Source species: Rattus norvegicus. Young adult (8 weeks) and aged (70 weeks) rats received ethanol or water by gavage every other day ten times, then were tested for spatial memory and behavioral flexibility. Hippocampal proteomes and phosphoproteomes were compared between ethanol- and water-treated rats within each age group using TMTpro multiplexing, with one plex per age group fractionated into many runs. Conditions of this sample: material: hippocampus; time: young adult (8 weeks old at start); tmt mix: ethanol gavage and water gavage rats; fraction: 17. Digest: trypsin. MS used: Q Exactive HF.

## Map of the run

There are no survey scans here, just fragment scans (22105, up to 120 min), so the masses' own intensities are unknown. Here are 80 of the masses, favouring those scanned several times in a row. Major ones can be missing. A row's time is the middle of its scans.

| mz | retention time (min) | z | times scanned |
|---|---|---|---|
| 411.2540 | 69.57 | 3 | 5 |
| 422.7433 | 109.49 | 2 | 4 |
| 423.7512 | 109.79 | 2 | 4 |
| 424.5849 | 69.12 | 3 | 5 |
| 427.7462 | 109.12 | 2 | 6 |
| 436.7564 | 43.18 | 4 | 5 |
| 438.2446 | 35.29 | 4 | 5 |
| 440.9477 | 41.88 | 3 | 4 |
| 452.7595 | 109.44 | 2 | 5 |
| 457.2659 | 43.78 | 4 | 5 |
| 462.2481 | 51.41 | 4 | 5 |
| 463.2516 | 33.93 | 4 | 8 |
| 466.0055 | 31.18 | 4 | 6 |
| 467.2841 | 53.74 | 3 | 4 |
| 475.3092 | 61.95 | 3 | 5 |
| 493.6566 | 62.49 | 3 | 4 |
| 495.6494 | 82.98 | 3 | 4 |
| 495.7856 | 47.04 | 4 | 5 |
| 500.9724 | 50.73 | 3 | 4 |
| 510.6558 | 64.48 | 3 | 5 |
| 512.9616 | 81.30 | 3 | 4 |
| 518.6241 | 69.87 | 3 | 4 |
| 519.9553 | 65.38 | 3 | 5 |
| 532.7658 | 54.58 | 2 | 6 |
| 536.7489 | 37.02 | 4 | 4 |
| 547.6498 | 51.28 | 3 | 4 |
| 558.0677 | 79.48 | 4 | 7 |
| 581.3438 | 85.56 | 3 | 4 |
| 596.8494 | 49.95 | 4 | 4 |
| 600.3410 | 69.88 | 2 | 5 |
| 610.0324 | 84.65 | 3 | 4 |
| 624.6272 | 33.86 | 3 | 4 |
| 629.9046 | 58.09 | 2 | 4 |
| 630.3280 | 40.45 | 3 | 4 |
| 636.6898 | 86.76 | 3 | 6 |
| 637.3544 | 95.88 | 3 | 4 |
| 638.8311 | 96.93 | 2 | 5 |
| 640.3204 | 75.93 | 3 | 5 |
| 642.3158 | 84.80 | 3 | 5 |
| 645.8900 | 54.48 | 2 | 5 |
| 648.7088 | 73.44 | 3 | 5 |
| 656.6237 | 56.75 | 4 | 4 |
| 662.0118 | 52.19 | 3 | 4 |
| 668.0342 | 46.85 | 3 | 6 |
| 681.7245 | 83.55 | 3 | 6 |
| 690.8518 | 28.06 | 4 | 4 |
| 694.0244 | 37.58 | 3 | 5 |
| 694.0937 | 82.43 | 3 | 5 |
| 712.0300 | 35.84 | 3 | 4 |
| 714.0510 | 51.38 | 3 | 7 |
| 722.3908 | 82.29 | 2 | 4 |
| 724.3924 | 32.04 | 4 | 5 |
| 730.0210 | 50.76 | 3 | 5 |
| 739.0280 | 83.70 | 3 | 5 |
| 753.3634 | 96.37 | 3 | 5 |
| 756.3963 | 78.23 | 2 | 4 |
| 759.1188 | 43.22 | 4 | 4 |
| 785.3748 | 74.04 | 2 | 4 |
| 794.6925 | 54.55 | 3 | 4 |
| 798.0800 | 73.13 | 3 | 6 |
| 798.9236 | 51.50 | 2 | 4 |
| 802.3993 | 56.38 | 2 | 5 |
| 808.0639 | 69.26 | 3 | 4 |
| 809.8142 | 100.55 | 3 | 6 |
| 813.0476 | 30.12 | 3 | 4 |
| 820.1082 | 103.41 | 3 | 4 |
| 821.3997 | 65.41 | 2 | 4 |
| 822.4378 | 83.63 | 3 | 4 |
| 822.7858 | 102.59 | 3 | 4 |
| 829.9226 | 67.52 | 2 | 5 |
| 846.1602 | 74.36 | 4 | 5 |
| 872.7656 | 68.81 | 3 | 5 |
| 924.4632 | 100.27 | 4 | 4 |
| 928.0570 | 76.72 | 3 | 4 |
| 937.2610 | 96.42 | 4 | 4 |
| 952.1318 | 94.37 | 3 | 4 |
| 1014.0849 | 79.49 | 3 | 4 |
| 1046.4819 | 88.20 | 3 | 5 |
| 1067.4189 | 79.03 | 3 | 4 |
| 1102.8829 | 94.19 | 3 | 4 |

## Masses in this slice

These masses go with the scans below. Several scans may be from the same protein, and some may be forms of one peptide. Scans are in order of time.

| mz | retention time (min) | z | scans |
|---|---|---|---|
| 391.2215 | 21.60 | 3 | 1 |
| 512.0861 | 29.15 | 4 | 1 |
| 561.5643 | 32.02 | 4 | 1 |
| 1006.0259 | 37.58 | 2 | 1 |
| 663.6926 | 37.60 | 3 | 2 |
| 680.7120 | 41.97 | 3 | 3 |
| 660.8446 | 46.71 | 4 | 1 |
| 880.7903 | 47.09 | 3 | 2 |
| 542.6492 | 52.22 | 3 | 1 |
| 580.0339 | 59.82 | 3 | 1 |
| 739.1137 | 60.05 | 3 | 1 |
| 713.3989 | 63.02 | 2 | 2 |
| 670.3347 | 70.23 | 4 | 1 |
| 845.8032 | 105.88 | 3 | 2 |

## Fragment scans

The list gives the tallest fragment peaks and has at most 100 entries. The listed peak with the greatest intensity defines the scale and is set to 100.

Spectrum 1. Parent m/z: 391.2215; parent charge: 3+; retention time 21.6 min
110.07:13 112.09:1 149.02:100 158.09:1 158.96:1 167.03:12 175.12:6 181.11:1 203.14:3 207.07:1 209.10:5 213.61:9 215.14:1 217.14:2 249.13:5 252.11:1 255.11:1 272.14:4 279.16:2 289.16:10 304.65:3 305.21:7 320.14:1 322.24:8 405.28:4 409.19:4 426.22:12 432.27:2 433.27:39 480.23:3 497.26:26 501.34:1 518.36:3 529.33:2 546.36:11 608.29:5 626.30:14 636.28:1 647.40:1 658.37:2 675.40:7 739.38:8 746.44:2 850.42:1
What it could be:
1. (+304.21)-QLEAHNR (confidence 99%)
Protein: Neurofilament heavy polypeptide (Nefh, P16884)
Peak assignments: 175.12 is y1 | 289.16 is y2 | 426.22 is y3 | 213.61 is y3 2+ | 497.26 is y4 | 249.13 is y4 2+ | 626.30 is y5 | 739.38 is y6 | 433.27 is b1 | 546.36 is b2 | 675.40 is b3 | 746.44 is b4 | 158.09 is y1-NH3 | 272.14 is y2-NH3 | 409.19 is y3-NH3 | 480.23 is y4-NH3 | 608.29 is y5-H2O | 304.65 is y5-H2O 2+ | 529.33 is b2-NH3 | 658.37 is b3-NH3 | 405.28 is a1 | 518.36 is a2 | 647.40 is a3 | 181.11 is int. AH-CO | 209.10 is int. AH | 252.11 is int. HN | 110.07 is H immonium | 112.09 is R-NH3 immonium | 305.21 is intact tag

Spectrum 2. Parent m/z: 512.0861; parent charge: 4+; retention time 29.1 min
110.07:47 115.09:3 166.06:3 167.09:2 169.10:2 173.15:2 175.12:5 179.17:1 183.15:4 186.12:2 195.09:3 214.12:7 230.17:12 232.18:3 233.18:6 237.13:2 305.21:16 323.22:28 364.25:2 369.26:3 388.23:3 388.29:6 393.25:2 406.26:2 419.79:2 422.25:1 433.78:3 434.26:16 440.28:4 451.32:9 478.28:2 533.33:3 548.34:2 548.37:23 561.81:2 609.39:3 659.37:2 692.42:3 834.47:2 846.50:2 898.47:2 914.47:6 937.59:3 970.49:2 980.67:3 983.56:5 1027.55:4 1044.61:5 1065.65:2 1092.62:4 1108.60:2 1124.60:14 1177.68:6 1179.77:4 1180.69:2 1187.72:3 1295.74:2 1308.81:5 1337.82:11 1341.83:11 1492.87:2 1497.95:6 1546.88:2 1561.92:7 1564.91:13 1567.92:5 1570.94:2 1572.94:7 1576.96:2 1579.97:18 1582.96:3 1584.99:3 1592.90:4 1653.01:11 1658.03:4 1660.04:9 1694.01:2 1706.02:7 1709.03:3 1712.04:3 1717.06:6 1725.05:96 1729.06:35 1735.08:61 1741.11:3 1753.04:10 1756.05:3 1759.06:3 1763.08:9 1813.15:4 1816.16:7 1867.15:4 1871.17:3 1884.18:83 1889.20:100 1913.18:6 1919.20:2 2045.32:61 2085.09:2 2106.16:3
What it could be:
1. (+304.21)-K(+304.21)EAQK(+304.21)PK(+304.21) (confidence 90%)
Protein: Neurofilament heavy polypeptide (Nefh, P16884)
Peak assignments: 451.32 is y1 | 548.37 is y2 | 980.67 is y3 | 1179.77 is y5 | 1308.81 is y6 | 369.26 is b1 2+ | 433.78 is b2 2+ | 937.59 is b3 | 1065.65 is b4 | 533.33 is b4 2+ | 1497.95 is b5 | 2045.32 is precursor | 305.21 is intact tag

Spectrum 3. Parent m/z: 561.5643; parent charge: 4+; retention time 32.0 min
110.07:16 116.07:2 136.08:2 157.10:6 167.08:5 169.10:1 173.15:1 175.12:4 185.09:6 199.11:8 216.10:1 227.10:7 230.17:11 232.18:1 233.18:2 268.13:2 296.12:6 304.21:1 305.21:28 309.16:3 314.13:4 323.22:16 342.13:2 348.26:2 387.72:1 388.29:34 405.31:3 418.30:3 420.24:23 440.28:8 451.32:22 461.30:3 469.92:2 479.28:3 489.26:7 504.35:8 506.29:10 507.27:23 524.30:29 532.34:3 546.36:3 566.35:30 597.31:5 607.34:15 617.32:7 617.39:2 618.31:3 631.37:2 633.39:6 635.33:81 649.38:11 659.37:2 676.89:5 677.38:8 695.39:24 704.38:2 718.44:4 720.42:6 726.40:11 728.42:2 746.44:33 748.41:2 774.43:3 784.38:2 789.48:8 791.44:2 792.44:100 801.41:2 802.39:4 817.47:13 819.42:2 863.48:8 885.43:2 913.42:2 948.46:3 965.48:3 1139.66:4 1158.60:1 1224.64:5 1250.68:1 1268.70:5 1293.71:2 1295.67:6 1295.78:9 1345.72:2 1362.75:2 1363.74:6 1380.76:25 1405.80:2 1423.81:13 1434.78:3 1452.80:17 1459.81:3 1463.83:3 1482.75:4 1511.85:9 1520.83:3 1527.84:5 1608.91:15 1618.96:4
What it could be:
1. (+304.21)-DSQPSEK(+304.21)APEDK(+304.21) (confidence 99%)
Protein: Neurofilament heavy polypeptide (Nefh, P16884)
Peak assignments: 451.32 is y1 | 566.35 is y2 | 695.39 is y3 | 792.44 is y4 | 863.48 is y5 | 1295.78 is y6 | 1511.85 is y8 | 1608.91 is y9 | 420.24 is b1 | 507.27 is b2 | 635.33 is b3 | 819.42 is b5 | 948.46 is b6 | 1380.76 is b7 | 726.40 is b8 2+ | 677.38 is y3-H2O | 774.43 is y4-H2O | 387.72 is y4-H2O 2+ | 489.26 is b2-H2O | 617.32 is b3-H2O | 618.31 is b3-NH3 | 801.41 is b5-H2O | 802.39 is b5-NH3 | 1362.75 is b7-H2O | 1363.74 is b7-NH3 | 1434.78 is b8-NH3 | 479.28 is a2 | 607.34 is a3 | 748.41 is precursor 3+ | 157.10 is int. PS-CO | 167.08 is int. PS-H2O | 169.10 is int. AP | 185.09 is int. PS | 199.11 is int. PE-CO | 216.10 is int. SQ | 227.10 is int. PE | 296.12 is int. PSE-H2O | 314.13 is int. PSE | 342.13 is int. PED | 504.35 is int. K(+304.21)A | 631.37 is int. SEK(+304.21)-H2O | 633.39 is int. EK(+304.21)A | 649.38 is int. SEK(+304.21) | 720.42 is int. SEK(+304.21)A | 746.44 is int. PSEK(+304.21) | 817.47 is int. PSEK(+304.21)A | 305.21 is intact tag

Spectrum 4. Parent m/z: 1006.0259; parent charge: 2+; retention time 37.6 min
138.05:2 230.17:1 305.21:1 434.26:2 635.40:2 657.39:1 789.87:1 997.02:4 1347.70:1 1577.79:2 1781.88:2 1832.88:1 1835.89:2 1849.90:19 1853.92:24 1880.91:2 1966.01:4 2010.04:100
What it could be:
1. (+304.21)-ETESSSASAVTPSK(+304.21) + a sodium ion in place of a proton (+21.982 Da) (site open) (confidence 40%)
2. another sequence or form (confidence 60%)
Protein: Ubiquitin carboxyl-terminal hydrolase (Usp14, Q5U2N2), if the peptide is right
Peak assignments: 635.40 is y3 | 1577.79 is y13 | 434.26 is b1 | 997.02 is precursor-H2O 2+ | 305.21 is intact tag

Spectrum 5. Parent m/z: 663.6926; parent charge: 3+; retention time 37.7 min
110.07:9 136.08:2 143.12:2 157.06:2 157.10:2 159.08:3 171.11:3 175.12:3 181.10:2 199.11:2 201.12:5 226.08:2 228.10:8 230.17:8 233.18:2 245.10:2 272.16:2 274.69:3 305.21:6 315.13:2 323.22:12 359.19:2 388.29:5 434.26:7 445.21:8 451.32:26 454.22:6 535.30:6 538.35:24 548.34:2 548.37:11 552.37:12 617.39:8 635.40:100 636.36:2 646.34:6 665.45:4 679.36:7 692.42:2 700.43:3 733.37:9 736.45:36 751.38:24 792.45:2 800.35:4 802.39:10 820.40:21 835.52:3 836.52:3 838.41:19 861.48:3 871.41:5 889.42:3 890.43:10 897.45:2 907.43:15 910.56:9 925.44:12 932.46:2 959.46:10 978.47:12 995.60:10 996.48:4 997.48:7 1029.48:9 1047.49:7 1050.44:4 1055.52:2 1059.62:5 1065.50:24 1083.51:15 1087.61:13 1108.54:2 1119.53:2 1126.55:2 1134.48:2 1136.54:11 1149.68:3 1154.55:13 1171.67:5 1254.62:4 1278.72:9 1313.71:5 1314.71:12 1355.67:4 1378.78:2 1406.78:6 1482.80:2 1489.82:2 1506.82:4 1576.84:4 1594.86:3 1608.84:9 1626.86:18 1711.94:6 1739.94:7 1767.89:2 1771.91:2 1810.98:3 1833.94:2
What it could be:
1. (+304.21)-ETESSSASAVTPSK(+304.21) (confidence 99%)
Protein: Ubiquitin carboxyl-terminal hydrolase (Usp14, Q5U2N2)
Peak assignments: 451.32 is y1 | 538.35 is y2 | 635.40 is y3 | 736.45 is y4 | 835.52 is y5 | 434.26 is b1 | 535.30 is b2 | 751.38 is b4 | 838.41 is b5 | 925.44 is b6 | 996.48 is b7 | 1083.51 is b8 | 1154.55 is b9 | 617.39 is y3-H2O | 646.34 is b3-H2O | 733.37 is b4-H2O | 820.40 is b5-H2O | 907.43 is b6-H2O | 978.47 is b7-H2O | 1065.50 is b8-H2O | 1136.54 is b9-H2O | 636.36 is a3 | 897.45 is a6 | 1055.52 is a8 | 1126.55 is a9 | 143.12 is int. AV-CO | 159.08 is int. SA | 171.11 is int. AV | 181.10 is int. TP-H2O | 199.11 is int. TP | 201.12 is int. VT | 272.16 is int. AVT | 359.19 is int. SAVT | 305.21 is intact tag

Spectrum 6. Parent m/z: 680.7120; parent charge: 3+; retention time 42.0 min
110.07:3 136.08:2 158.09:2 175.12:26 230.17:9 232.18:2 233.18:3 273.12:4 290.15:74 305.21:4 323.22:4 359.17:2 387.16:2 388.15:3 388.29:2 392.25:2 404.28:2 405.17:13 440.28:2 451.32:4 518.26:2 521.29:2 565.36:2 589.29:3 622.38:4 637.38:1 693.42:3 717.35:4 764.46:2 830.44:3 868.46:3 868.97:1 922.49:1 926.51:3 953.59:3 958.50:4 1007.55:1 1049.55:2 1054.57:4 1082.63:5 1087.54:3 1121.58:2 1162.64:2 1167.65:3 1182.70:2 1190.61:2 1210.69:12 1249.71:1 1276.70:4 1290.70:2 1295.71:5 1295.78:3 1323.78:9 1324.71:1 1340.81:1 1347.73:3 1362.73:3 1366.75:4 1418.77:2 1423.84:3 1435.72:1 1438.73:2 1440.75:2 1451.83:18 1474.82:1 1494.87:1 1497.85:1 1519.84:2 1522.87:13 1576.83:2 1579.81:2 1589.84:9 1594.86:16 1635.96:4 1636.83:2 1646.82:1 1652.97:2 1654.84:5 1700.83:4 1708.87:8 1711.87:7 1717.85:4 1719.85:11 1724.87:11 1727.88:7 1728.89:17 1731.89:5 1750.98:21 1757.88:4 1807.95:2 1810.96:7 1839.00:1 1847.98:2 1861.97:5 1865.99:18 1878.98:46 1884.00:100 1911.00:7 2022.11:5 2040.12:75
What it could be:
1. (+304.21)-SEK(+304.21)EQLQALN(+0.98)DR (confidence 99%)
Protein: Neurofilament heavy polypeptide (Nefh, P16884)
Peak assignments: 175.12 is y1 | 290.15 is y2 | 405.17 is y3 | 518.26 is y4 | 589.29 is y5 | 717.35 is y6 | 830.44 is y7 | 958.50 is y8 | 1087.54 is y9 | 1519.84 is y10 | 392.25 is b1 | 521.29 is b2 | 953.59 is b3 | 1082.63 is b4 | 1210.69 is b5 | 1323.78 is b6 | 1451.83 is b7 | 1522.87 is b8 | 1635.96 is b9 | 1750.98 is b10 | 158.09 is y1-NH3 | 273.12 is y2-NH3 | 387.16 is y3-H2O | 388.15 is y3-NH3 | 1847.98 is b11-H2O | 1182.70 is a5 | 1295.78 is a6 | 1423.84 is a7 | 1494.87 is a8 | 2040.12 is precursor | 305.21 is intact tag

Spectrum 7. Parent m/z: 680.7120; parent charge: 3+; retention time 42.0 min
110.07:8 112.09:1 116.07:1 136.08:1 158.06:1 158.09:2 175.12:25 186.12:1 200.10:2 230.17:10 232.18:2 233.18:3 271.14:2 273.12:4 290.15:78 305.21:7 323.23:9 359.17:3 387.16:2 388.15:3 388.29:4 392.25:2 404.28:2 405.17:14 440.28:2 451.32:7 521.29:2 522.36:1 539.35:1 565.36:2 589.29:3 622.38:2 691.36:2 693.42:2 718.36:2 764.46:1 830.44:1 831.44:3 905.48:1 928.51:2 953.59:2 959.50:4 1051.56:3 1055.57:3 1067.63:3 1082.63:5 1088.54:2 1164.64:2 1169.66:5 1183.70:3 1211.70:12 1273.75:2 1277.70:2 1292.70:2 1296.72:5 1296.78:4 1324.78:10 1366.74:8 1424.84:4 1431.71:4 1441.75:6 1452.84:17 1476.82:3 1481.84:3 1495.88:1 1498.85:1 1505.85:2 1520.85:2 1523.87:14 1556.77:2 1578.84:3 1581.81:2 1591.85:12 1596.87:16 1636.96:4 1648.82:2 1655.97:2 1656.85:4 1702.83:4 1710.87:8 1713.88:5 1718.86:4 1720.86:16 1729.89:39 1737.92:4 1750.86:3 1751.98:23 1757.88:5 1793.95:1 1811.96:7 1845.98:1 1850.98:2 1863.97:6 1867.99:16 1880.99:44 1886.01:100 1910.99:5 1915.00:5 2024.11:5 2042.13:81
Same precursor as scan 6 and at about the same time. The peaks in common include that scan's b2, b3, b4, y1, y2, y3, y5 and y7.
What it could be:
1. (+304.21)-SEK(+304.21)EQLQALN(+0.98)DR (confidence 99%)
Protein: Neurofilament heavy polypeptide (Nefh, P16884)
Peak assignments: 175.12 is y1 | 290.15 is y2 | 405.17 is y3 | 589.29 is y5 | 830.44 is y7 | 392.25 is b1 | 521.29 is b2 | 953.59 is b3 | 1082.63 is b4 | 158.09 is y1-NH3 | 273.12 is y2-NH3 | 387.16 is y3-H2O | 388.15 is y3-NH3 | 1505.85 is b8-NH3 | 112.09 is R-NH3 immonium | 305.21 is intact tag

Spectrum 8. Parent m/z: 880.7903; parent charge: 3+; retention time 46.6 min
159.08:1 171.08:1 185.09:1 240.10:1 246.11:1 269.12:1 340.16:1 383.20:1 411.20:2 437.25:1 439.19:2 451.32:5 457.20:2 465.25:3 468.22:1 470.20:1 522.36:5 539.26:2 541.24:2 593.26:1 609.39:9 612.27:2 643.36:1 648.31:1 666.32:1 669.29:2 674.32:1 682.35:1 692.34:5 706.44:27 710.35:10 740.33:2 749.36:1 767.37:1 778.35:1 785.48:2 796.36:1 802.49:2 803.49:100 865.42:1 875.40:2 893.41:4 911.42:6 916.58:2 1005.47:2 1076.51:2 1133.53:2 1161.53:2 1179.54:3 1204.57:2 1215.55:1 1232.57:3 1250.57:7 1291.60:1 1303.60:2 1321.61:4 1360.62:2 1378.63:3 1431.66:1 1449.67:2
What it could be:
1. TGSPGGPGVGGSPGGGAAGASTSLPPSAK(+304.21) (confidence 99%)
Protein: Cytoplasmic dynein 1 light intermediate chain 1 (Dync1li1, Q9QXU8)
Peak assignments: 451.32 is y1 | 522.36 is y2 | 609.39 is y3 | 706.44 is y4 | 803.49 is y5 | 916.58 is y6 | 159.08 is b2 | 246.11 is b3 | 457.20 is b6 | 710.35 is b9 | 767.37 is b10 | 911.42 is b12 | 1179.54 is b16 | 1250.57 is b17 | 1321.61 is b18 | 1378.63 is b19 | 1449.67 is b20 | 785.48 is y5-H2O | 439.19 is b6-H2O | 593.26 is b8-H2O | 692.34 is b9-H2O | 749.36 is b10-H2O | 893.41 is b12-H2O | 1161.53 is b16-H2O | 1232.57 is b17-H2O | 1303.60 is b18-H2O | 1360.62 is b19-H2O | 1431.66 is b20-H2O | 682.35 is a9 | 185.09 is int. SP | 269.12 is int. GGPG | 340.16 is int. PGGGA | 411.20 is int. PGGGAA | 465.25 is int. PGGPGV

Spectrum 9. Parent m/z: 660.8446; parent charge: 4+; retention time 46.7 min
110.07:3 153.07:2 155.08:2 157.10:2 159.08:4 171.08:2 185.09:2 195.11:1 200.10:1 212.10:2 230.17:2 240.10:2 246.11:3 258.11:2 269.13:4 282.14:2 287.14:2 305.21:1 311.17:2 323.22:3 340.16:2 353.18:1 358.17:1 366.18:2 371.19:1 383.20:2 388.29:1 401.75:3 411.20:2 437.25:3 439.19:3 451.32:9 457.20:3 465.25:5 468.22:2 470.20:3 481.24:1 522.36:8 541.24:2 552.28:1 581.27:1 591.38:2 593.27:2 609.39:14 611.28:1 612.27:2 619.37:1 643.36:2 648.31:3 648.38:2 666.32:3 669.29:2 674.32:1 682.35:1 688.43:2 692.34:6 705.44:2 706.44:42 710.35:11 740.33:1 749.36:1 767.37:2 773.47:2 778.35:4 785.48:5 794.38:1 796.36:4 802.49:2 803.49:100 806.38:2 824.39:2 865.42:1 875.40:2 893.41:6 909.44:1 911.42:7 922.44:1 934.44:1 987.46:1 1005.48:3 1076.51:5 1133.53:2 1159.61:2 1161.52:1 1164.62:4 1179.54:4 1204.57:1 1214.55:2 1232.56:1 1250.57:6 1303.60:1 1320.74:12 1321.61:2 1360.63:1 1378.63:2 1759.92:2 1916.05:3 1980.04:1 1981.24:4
The same neutral mass as scan 8, at another charge and at about the same time. The peaks in common include that scan's b17, b18, b19, y1, y2, y3, y4 and y5.
What it could be:
1. TGSPGGPGVGGSPGGGAAGASTSLPPSAK(+304.21) (confidence 99%)
Protein: Cytoplasmic dynein 1 light intermediate chain 1 (Dync1li1, Q9QXU8)
Peak assignments: 451.32 is y1 | 522.36 is y2 | 609.39 is y3 | 706.44 is y4 | 803.49 is y5 | 159.08 is b2 | 246.11 is b3 | 457.20 is b6 | 611.28 is b8 | 710.35 is b9 | 767.37 is b10 | 824.39 is b11 | 911.42 is b12 | 1179.54 is b16 | 1250.57 is b17 | 1321.61 is b18 | 1378.63 is b19 | 591.38 is y3-H2O | 688.43 is y4-H2O | 785.48 is y5-H2O | 439.19 is b6-H2O | 593.27 is b8-H2O | 692.34 is b9-H2O | 749.36 is b10-H2O | 806.38 is b11-H2O | 893.41 is b12-H2O | 1161.52 is b16-H2O | 1232.56 is b17-H2O | 1303.60 is b18-H2O | 1360.63 is b19-H2O | 682.35 is a9 | 155.08 is int. PG | 157.10 is int. GV | 185.09 is int. SP | 195.11 is int. PP | 200.10 is int. GAA | 212.10 is int. PGG | 269.13 is int. GGPG | 282.14 is int. PPS | 287.14 is int. AGAS | 340.16 is int. PGGGA | 353.18 is int. PPSA | 366.18 is int. PGGPG | 411.20 is int. PGGGAA | 465.25 is int. PGGPGV | 305.21 is intact tag

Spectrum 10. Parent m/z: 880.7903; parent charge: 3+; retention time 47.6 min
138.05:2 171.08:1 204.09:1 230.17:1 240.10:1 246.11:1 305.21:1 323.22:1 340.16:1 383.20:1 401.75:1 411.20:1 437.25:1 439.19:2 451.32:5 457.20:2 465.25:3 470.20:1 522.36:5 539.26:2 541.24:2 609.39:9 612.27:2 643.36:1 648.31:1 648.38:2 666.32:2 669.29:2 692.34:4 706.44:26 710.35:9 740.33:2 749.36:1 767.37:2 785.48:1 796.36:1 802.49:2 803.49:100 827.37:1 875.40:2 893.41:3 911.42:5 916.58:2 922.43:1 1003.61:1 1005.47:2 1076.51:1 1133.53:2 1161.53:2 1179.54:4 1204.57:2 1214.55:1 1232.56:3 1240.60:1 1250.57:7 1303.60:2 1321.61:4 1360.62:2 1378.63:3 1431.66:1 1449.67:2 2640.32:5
The same precursor as scan 8. Recurring here: scan 8's b19, b20, y1, y2, y3, y4, y5 and y6.
What it could be:
1. TGSPGGPGVGGSPGGGAAGASTSLPPSAK(+304.21) (confidence 99%)
Protein: Cytoplasmic dynein 1 light intermediate chain 1 (Dync1li1, Q9QXU8)
Peak assignments: 451.32 is y1 | 522.36 is y2 | 609.39 is y3 | 706.44 is y4 | 803.49 is y5 | 916.58 is y6 | 1003.61 is y7 | 246.11 is b3 | 457.20 is b6 | 710.35 is b9 | 767.37 is b10 | 911.42 is b12 | 1179.54 is b16 | 1250.57 is b17 | 1321.61 is b18 | 1378.63 is b19 | 1449.67 is b20 | 785.48 is y5-H2O | 439.19 is b6-H2O | 692.34 is b9-H2O | 749.36 is b10-H2O | 893.41 is b12-H2O | 1161.53 is b16-H2O | 1232.56 is b17-H2O | 1303.60 is b18-H2O | 1360.62 is b19-H2O | 1431.66 is b20-H2O | 340.16 is int. PGGGA | 411.20 is int. PGGGAA | 465.25 is int. PGGPGV | 305.21 is intact tag

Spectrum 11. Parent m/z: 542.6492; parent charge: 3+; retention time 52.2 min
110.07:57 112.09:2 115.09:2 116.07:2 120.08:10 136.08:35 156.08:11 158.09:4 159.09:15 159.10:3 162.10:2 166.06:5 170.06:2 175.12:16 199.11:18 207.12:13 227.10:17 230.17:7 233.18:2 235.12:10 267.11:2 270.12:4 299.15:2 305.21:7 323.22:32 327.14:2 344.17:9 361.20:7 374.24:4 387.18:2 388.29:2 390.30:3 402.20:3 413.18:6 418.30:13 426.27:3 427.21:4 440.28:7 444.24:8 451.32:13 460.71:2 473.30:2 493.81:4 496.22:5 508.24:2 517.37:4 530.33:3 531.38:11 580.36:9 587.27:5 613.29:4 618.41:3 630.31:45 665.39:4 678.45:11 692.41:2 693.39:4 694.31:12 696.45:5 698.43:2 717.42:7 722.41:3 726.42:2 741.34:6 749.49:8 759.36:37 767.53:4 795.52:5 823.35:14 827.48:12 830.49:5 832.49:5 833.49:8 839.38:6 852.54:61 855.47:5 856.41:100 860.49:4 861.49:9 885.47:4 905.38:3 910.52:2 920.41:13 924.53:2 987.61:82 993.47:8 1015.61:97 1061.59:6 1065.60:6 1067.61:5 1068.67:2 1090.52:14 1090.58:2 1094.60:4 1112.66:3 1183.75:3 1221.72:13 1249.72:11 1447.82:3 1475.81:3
What it could be:
1. (+304.21)-LIFAC(+57.02)HEK(+304.21) (confidence 90%)
Protein: Protein S100-A9 (S100a9, P50116)
Peak assignments: 451.32 is y1 | 580.36 is y2 | 717.42 is y3 | 418.30 is b1 | 531.38 is b2 | 678.45 is b3 | 749.49 is b4 | 390.30 is a1 | 110.07 is H immonium | 120.08 is F immonium | 305.21 is intact tag

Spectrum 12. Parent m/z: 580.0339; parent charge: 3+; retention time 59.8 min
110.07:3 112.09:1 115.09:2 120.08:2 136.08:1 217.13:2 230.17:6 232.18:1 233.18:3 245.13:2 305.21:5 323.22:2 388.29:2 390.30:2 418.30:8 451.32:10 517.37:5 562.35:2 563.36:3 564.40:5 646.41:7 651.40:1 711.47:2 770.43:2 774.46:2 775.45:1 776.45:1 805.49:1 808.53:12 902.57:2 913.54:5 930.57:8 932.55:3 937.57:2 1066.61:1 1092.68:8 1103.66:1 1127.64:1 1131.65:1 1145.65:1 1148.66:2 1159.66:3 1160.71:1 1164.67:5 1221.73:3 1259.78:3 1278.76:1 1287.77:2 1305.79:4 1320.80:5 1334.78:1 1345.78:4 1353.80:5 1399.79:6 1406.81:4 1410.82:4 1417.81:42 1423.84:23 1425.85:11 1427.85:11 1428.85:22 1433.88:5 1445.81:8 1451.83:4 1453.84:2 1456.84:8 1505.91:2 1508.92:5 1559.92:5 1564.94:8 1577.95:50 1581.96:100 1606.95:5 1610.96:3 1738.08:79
What it could be:
1. (+304.21)-LVEAGRPFIK(+304.21) (confidence 90%)
Protein: Short/branched chain specific acyl-CoA dehydrogenase, mitochondrial (Acadsb, P70584)
Peak assignments: 451.32 is y1 | 564.40 is y2 | 711.47 is y3 | 808.53 is y4 | 1092.68 is y7 | 1221.73 is y8 | 1320.80 is y9 | 418.30 is b1 | 517.37 is b2 | 646.41 is b3 | 774.46 is b5 | 930.57 is b6 | 1287.77 is b9 | 913.54 is b6-NH3 | 390.30 is a1 | 902.57 is a6 | 1259.78 is a9 | 1738.08 is precursor | 112.09 is R-NH3 immonium | 120.08 is F immonium | 305.21 is intact tag

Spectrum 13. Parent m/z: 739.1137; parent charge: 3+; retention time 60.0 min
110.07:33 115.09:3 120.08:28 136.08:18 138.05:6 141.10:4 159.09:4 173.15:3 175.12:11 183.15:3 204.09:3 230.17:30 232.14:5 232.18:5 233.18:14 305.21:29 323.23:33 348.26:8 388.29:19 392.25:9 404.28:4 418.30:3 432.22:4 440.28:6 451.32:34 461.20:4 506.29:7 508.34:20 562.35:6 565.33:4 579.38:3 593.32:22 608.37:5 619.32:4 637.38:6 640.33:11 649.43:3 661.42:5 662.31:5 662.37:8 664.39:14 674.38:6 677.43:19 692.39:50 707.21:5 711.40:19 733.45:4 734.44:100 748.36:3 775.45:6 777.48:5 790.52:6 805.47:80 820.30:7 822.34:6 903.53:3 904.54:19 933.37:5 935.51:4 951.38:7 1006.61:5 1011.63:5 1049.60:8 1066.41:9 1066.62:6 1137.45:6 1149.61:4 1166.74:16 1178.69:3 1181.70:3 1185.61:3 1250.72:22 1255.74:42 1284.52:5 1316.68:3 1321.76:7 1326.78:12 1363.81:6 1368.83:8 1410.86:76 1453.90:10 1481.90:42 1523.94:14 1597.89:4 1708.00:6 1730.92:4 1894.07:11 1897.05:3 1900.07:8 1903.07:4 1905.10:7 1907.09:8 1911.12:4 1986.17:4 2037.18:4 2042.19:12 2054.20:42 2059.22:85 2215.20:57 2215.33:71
What it could be:
1. (+304.21)-SNSVLPFK(+304.21)PEGK(+304.21) (confidence 99%)
Protein: Immunoglobulin superfamily containing leucine-rich repeat protein 2 (Islr2, M0R4G0)
Peak assignments: 451.32 is y1 | 508.34 is y2 | 637.38 is y3 | 734.44 is y4 | 1166.74 is y5 | 1410.86 is y7 | 1523.94 is y8 | 392.25 is b1 | 506.29 is b2 | 593.32 is b3 | 692.39 is b4 | 805.47 is b5 | 1049.60 is b7 | 1481.90 is b8 | 1708.00 is b10 | 674.38 is b4-H2O | 565.33 is a3 | 664.39 is a4 | 777.48 is a5 | 1453.90 is a8 | 733.45 is precursor-NH3 3+ | 2215.33 is precursor | 677.43 is int. PFK(+304.21) | 790.52 is int. LPFK(+304.21) | 903.53 is int. PFK(+304.21)PE | 120.08 is F immonium | 305.21 is intact tag

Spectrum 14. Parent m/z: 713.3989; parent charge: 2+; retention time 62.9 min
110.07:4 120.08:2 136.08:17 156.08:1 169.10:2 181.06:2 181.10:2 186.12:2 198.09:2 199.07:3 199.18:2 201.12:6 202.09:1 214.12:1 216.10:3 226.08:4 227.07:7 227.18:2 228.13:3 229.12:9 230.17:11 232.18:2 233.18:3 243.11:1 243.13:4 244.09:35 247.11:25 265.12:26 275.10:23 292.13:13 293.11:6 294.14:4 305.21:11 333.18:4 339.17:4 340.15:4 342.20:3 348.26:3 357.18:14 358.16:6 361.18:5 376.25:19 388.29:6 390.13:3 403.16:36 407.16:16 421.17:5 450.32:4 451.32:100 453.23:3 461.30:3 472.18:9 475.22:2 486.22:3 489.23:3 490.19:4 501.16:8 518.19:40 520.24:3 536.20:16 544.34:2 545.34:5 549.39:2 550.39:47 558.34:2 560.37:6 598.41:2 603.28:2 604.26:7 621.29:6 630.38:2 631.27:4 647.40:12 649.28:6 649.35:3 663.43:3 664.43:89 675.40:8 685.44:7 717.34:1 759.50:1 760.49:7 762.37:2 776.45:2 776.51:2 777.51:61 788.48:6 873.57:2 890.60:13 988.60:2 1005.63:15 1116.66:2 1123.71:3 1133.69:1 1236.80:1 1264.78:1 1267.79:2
What it could be:
1. EYQDLLNVK(+304.21) (confidence 99%)
Protein: Neurofilament heavy polypeptide (Nefh, P16884) (or a close relative)
Peak assignments: 451.32 is y1 | 550.39 is y2 | 664.43 is y3 | 777.51 is y4 | 890.60 is y5 | 1005.63 is y6 | 1133.69 is y7 | 293.11 is b2 | 421.17 is b3 | 536.20 is b4 | 649.28 is b5 | 762.37 is b6 | 647.40 is y3-NH3 | 759.50 is y4-H2O | 760.49 is y4-NH3 | 873.57 is y5-NH3 | 988.60 is y6-NH3 | 1116.66 is y7-NH3 | 558.34 is y7-H2O 2+ | 275.10 is b2-H2O | 403.16 is b3-H2O | 518.19 is b4-H2O | 631.27 is b5-H2O | 265.12 is a2 | 621.29 is a5 | 186.12 is int. NV-CO | 199.18 is int. LL-CO | 201.12 is int. DL-CO | 214.12 is int. NV | 216.10 is int. QD-CO | 227.18 is int. LL | 228.13 is int. LN | 229.12 is int. DL | 244.09 is int. QD | 292.13 is int. YQ | 342.20 is int. DLL | 357.18 is int. QDL | 407.16 is int. YQD | 520.24 is int. YQDL | 136.08 is Y immonium | 305.21 is intact tag

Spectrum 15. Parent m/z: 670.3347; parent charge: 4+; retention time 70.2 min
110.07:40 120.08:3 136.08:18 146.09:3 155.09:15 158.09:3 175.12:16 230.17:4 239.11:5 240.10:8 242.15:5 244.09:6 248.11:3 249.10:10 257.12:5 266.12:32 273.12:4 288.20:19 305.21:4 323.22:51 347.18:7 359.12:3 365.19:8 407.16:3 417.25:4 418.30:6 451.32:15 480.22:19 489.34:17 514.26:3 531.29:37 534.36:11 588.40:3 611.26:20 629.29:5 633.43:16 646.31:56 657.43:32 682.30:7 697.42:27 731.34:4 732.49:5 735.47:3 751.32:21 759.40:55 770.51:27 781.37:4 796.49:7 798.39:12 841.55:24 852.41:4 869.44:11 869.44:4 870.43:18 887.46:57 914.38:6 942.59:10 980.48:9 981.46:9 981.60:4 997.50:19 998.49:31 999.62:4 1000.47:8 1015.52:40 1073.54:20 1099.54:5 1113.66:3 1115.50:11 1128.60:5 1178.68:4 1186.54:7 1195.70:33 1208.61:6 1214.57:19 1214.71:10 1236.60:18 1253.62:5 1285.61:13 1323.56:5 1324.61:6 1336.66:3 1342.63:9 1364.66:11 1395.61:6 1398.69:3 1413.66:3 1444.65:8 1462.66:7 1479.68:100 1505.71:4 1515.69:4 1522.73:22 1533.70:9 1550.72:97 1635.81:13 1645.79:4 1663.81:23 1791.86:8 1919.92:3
What it could be:
1. (+304.21)-HQVDMASYQDAIQQLDNELR (confidence 99%)
Protein: Neurofilament heavy polypeptide (Nefh, P16884)
Peak assignments: 175.12 is y1 | 288.20 is y2 | 417.25 is y3 | 531.29 is y4 | 646.31 is y5 | 759.40 is y6 | 887.46 is y7 | 1015.52 is y8 | 1128.60 is y9 | 1073.54 is b7 | 1236.60 is b8 | 1364.66 is b9 | 1479.68 is b10 | 1550.72 is b11 | 1663.81 is b12 | 1791.86 is b13 | 1919.92 is b14 | 158.09 is y1-NH3 | 514.26 is y4-NH3 | 629.29 is y5-NH3 | 869.44 is y7-H2O | 870.43 is y7-NH3 | 997.50 is y8-H2O | 998.49 is y8-NH3 | 1462.66 is b10-NH3 | 731.34 is b10-H2O 2+ | 1533.70 is b11-NH3 | 1645.79 is b12-H2O | 1208.61 is a8 | 1336.66 is a9 | 1522.73 is a11 | 1635.81 is a12 | 242.15 is int. IQ | 244.09 is int. QD | 257.12 is int. QQ | 359.12 is int. DNE | 407.16 is int. YQD | 110.07 is H immonium | 136.08 is Y immonium | 305.21 is intact tag

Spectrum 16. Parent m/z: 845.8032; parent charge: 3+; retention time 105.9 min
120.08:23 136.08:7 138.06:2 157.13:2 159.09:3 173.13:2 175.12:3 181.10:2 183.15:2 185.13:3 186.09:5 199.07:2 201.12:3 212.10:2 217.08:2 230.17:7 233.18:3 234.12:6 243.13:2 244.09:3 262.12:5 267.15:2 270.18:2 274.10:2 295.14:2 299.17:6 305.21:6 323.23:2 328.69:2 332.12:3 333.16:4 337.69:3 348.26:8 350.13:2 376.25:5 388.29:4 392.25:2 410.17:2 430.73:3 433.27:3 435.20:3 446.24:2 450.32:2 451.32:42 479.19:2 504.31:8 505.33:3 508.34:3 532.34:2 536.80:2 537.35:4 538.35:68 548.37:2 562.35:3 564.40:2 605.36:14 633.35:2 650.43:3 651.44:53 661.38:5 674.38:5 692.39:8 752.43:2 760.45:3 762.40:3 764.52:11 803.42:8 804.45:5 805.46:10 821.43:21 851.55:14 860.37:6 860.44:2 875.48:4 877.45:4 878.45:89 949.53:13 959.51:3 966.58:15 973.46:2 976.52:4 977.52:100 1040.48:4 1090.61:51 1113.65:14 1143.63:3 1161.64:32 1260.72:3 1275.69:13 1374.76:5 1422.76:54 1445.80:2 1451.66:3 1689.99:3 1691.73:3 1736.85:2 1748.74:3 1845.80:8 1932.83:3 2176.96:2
What it could be:
1. (+304.21)-AGATSEGVLANFFN(+0.98)SLLSK(+304.21) (confidence 99%)
Protein: Cytoplasmic dynein 1 light intermediate chain 1 (Dync1li1, Q9QXU8)
Peak assignments: 451.32 is y1 | 538.35 is y2 | 651.44 is y3 | 764.52 is y4 | 851.55 is y5 | 966.58 is y6 | 1113.65 is y7 | 1260.72 is y8 | 1374.76 is y9 | 1445.80 is y10 | 376.25 is b1 | 433.27 is b2 | 504.31 is b3 | 605.36 is b4 | 692.39 is b5 | 821.43 is b6 | 878.45 is b7 | 977.52 is b8 | 1090.61 is b9 | 1161.64 is b10 | 1275.69 is b11 | 1422.76 is b12 | 674.38 is b5-H2O | 803.42 is b6-H2O | 860.44 is b7-H2O | 959.51 is b8-H2O | 1143.63 is b10-H2O | 348.26 is a1 | 949.53 is a8 | 157.13 is int. LA-CO | 173.13 is int. SL-CO | 185.13 is int. LA | 186.09 is int. AN | 199.07 is int. SE-H2O | 201.12 is int. SL | 217.08 is int. SE | 234.12 is int. NF-CO | 262.12 is int. NF | 267.15 is int. FF-CO | 270.18 is int. GVL | 274.10 is int. SEG | 295.14 is int. FF | 299.17 is int. LAN | 332.12 is int. FN(+0.98)S-H2O | 333.16 is int. ANF | 350.13 is int. FN(+0.98)S | 410.17 is int. FFN(+0.98) | 446.24 is int. LANF | 120.08 is F immonium | 305.21 is intact tag

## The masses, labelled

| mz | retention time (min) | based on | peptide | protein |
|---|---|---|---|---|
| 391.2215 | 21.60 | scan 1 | (+304.21)-QLEAHNR | Nefh |
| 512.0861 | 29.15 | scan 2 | (+304.21)-K(+304.21)EAQK(+304.21)PK(+304.21) | Nefh |
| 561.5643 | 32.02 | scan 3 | (+304.21)-DSQPSEK(+304.21)APEDK(+304.21) | Nefh |
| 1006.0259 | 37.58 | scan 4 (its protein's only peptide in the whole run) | (+304.21)-ETESSSASAVTPSK(+304.21) plus a sodium ion in place of a proton (+21.982 Da), site not determined (only a guess) | Usp14, if the peptide is right (rests on one peptide) |
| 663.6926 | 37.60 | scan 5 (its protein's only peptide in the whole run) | (+304.21)-ETESSSASAVTPSK(+304.21) | Usp14 (rests on one peptide) |
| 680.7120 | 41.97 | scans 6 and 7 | (+304.21)-SEK(+304.21)EQLQALN(+0.98)DR | Nefh |
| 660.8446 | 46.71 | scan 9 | TGSPGGPGVGGSPGGGAAGASTSLPPSAK(+304.21) | Dync1li1 |
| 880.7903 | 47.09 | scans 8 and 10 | TGSPGGPGVGGSPGGGAAGASTSLPPSAK(+304.21) | Dync1li1 |
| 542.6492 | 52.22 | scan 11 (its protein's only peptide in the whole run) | (+304.21)-LIFAC(+57.02)HEK(+304.21) | S100a9 (rests on one peptide) |
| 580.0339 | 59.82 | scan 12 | (+304.21)-LVEAGRPFIK(+304.21) | Acadsb |
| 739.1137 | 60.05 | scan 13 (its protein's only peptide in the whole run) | (+304.21)-SNSVLPFK(+304.21)PEGK(+304.21) | Islr2 (rests on one peptide) |
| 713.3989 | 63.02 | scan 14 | EYQDLLNVK(+304.21) | Nefh (or a close relative) |
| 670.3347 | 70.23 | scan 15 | (+304.21)-HQVDMASYQDAIQQLDNELR | Nefh |
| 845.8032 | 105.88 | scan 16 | (+304.21)-AGATSEGVLANFFN(+0.98)SLLSK(+304.21) | Dync1li1 |

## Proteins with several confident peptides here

- Scans 1, 2, 3, 6, 7, 14 and 15: 6 peptides of Neurofilament heavy polypeptide (Nefh, P16884). These scans cover residues 93-104, 114-120, 349-368, 380-388, 917-923 and 1055-1066 of its 1072 residues. 1 of the peptides could also come from a close relative.
- Scans 8, 9, 10 and 16: 2 peptides of Cytoplasmic dynein 1 light intermediate chain 1 (Dync1li1, Q9QXU8). These scans cover residues 436-454 and 456-484 of its 523 residues.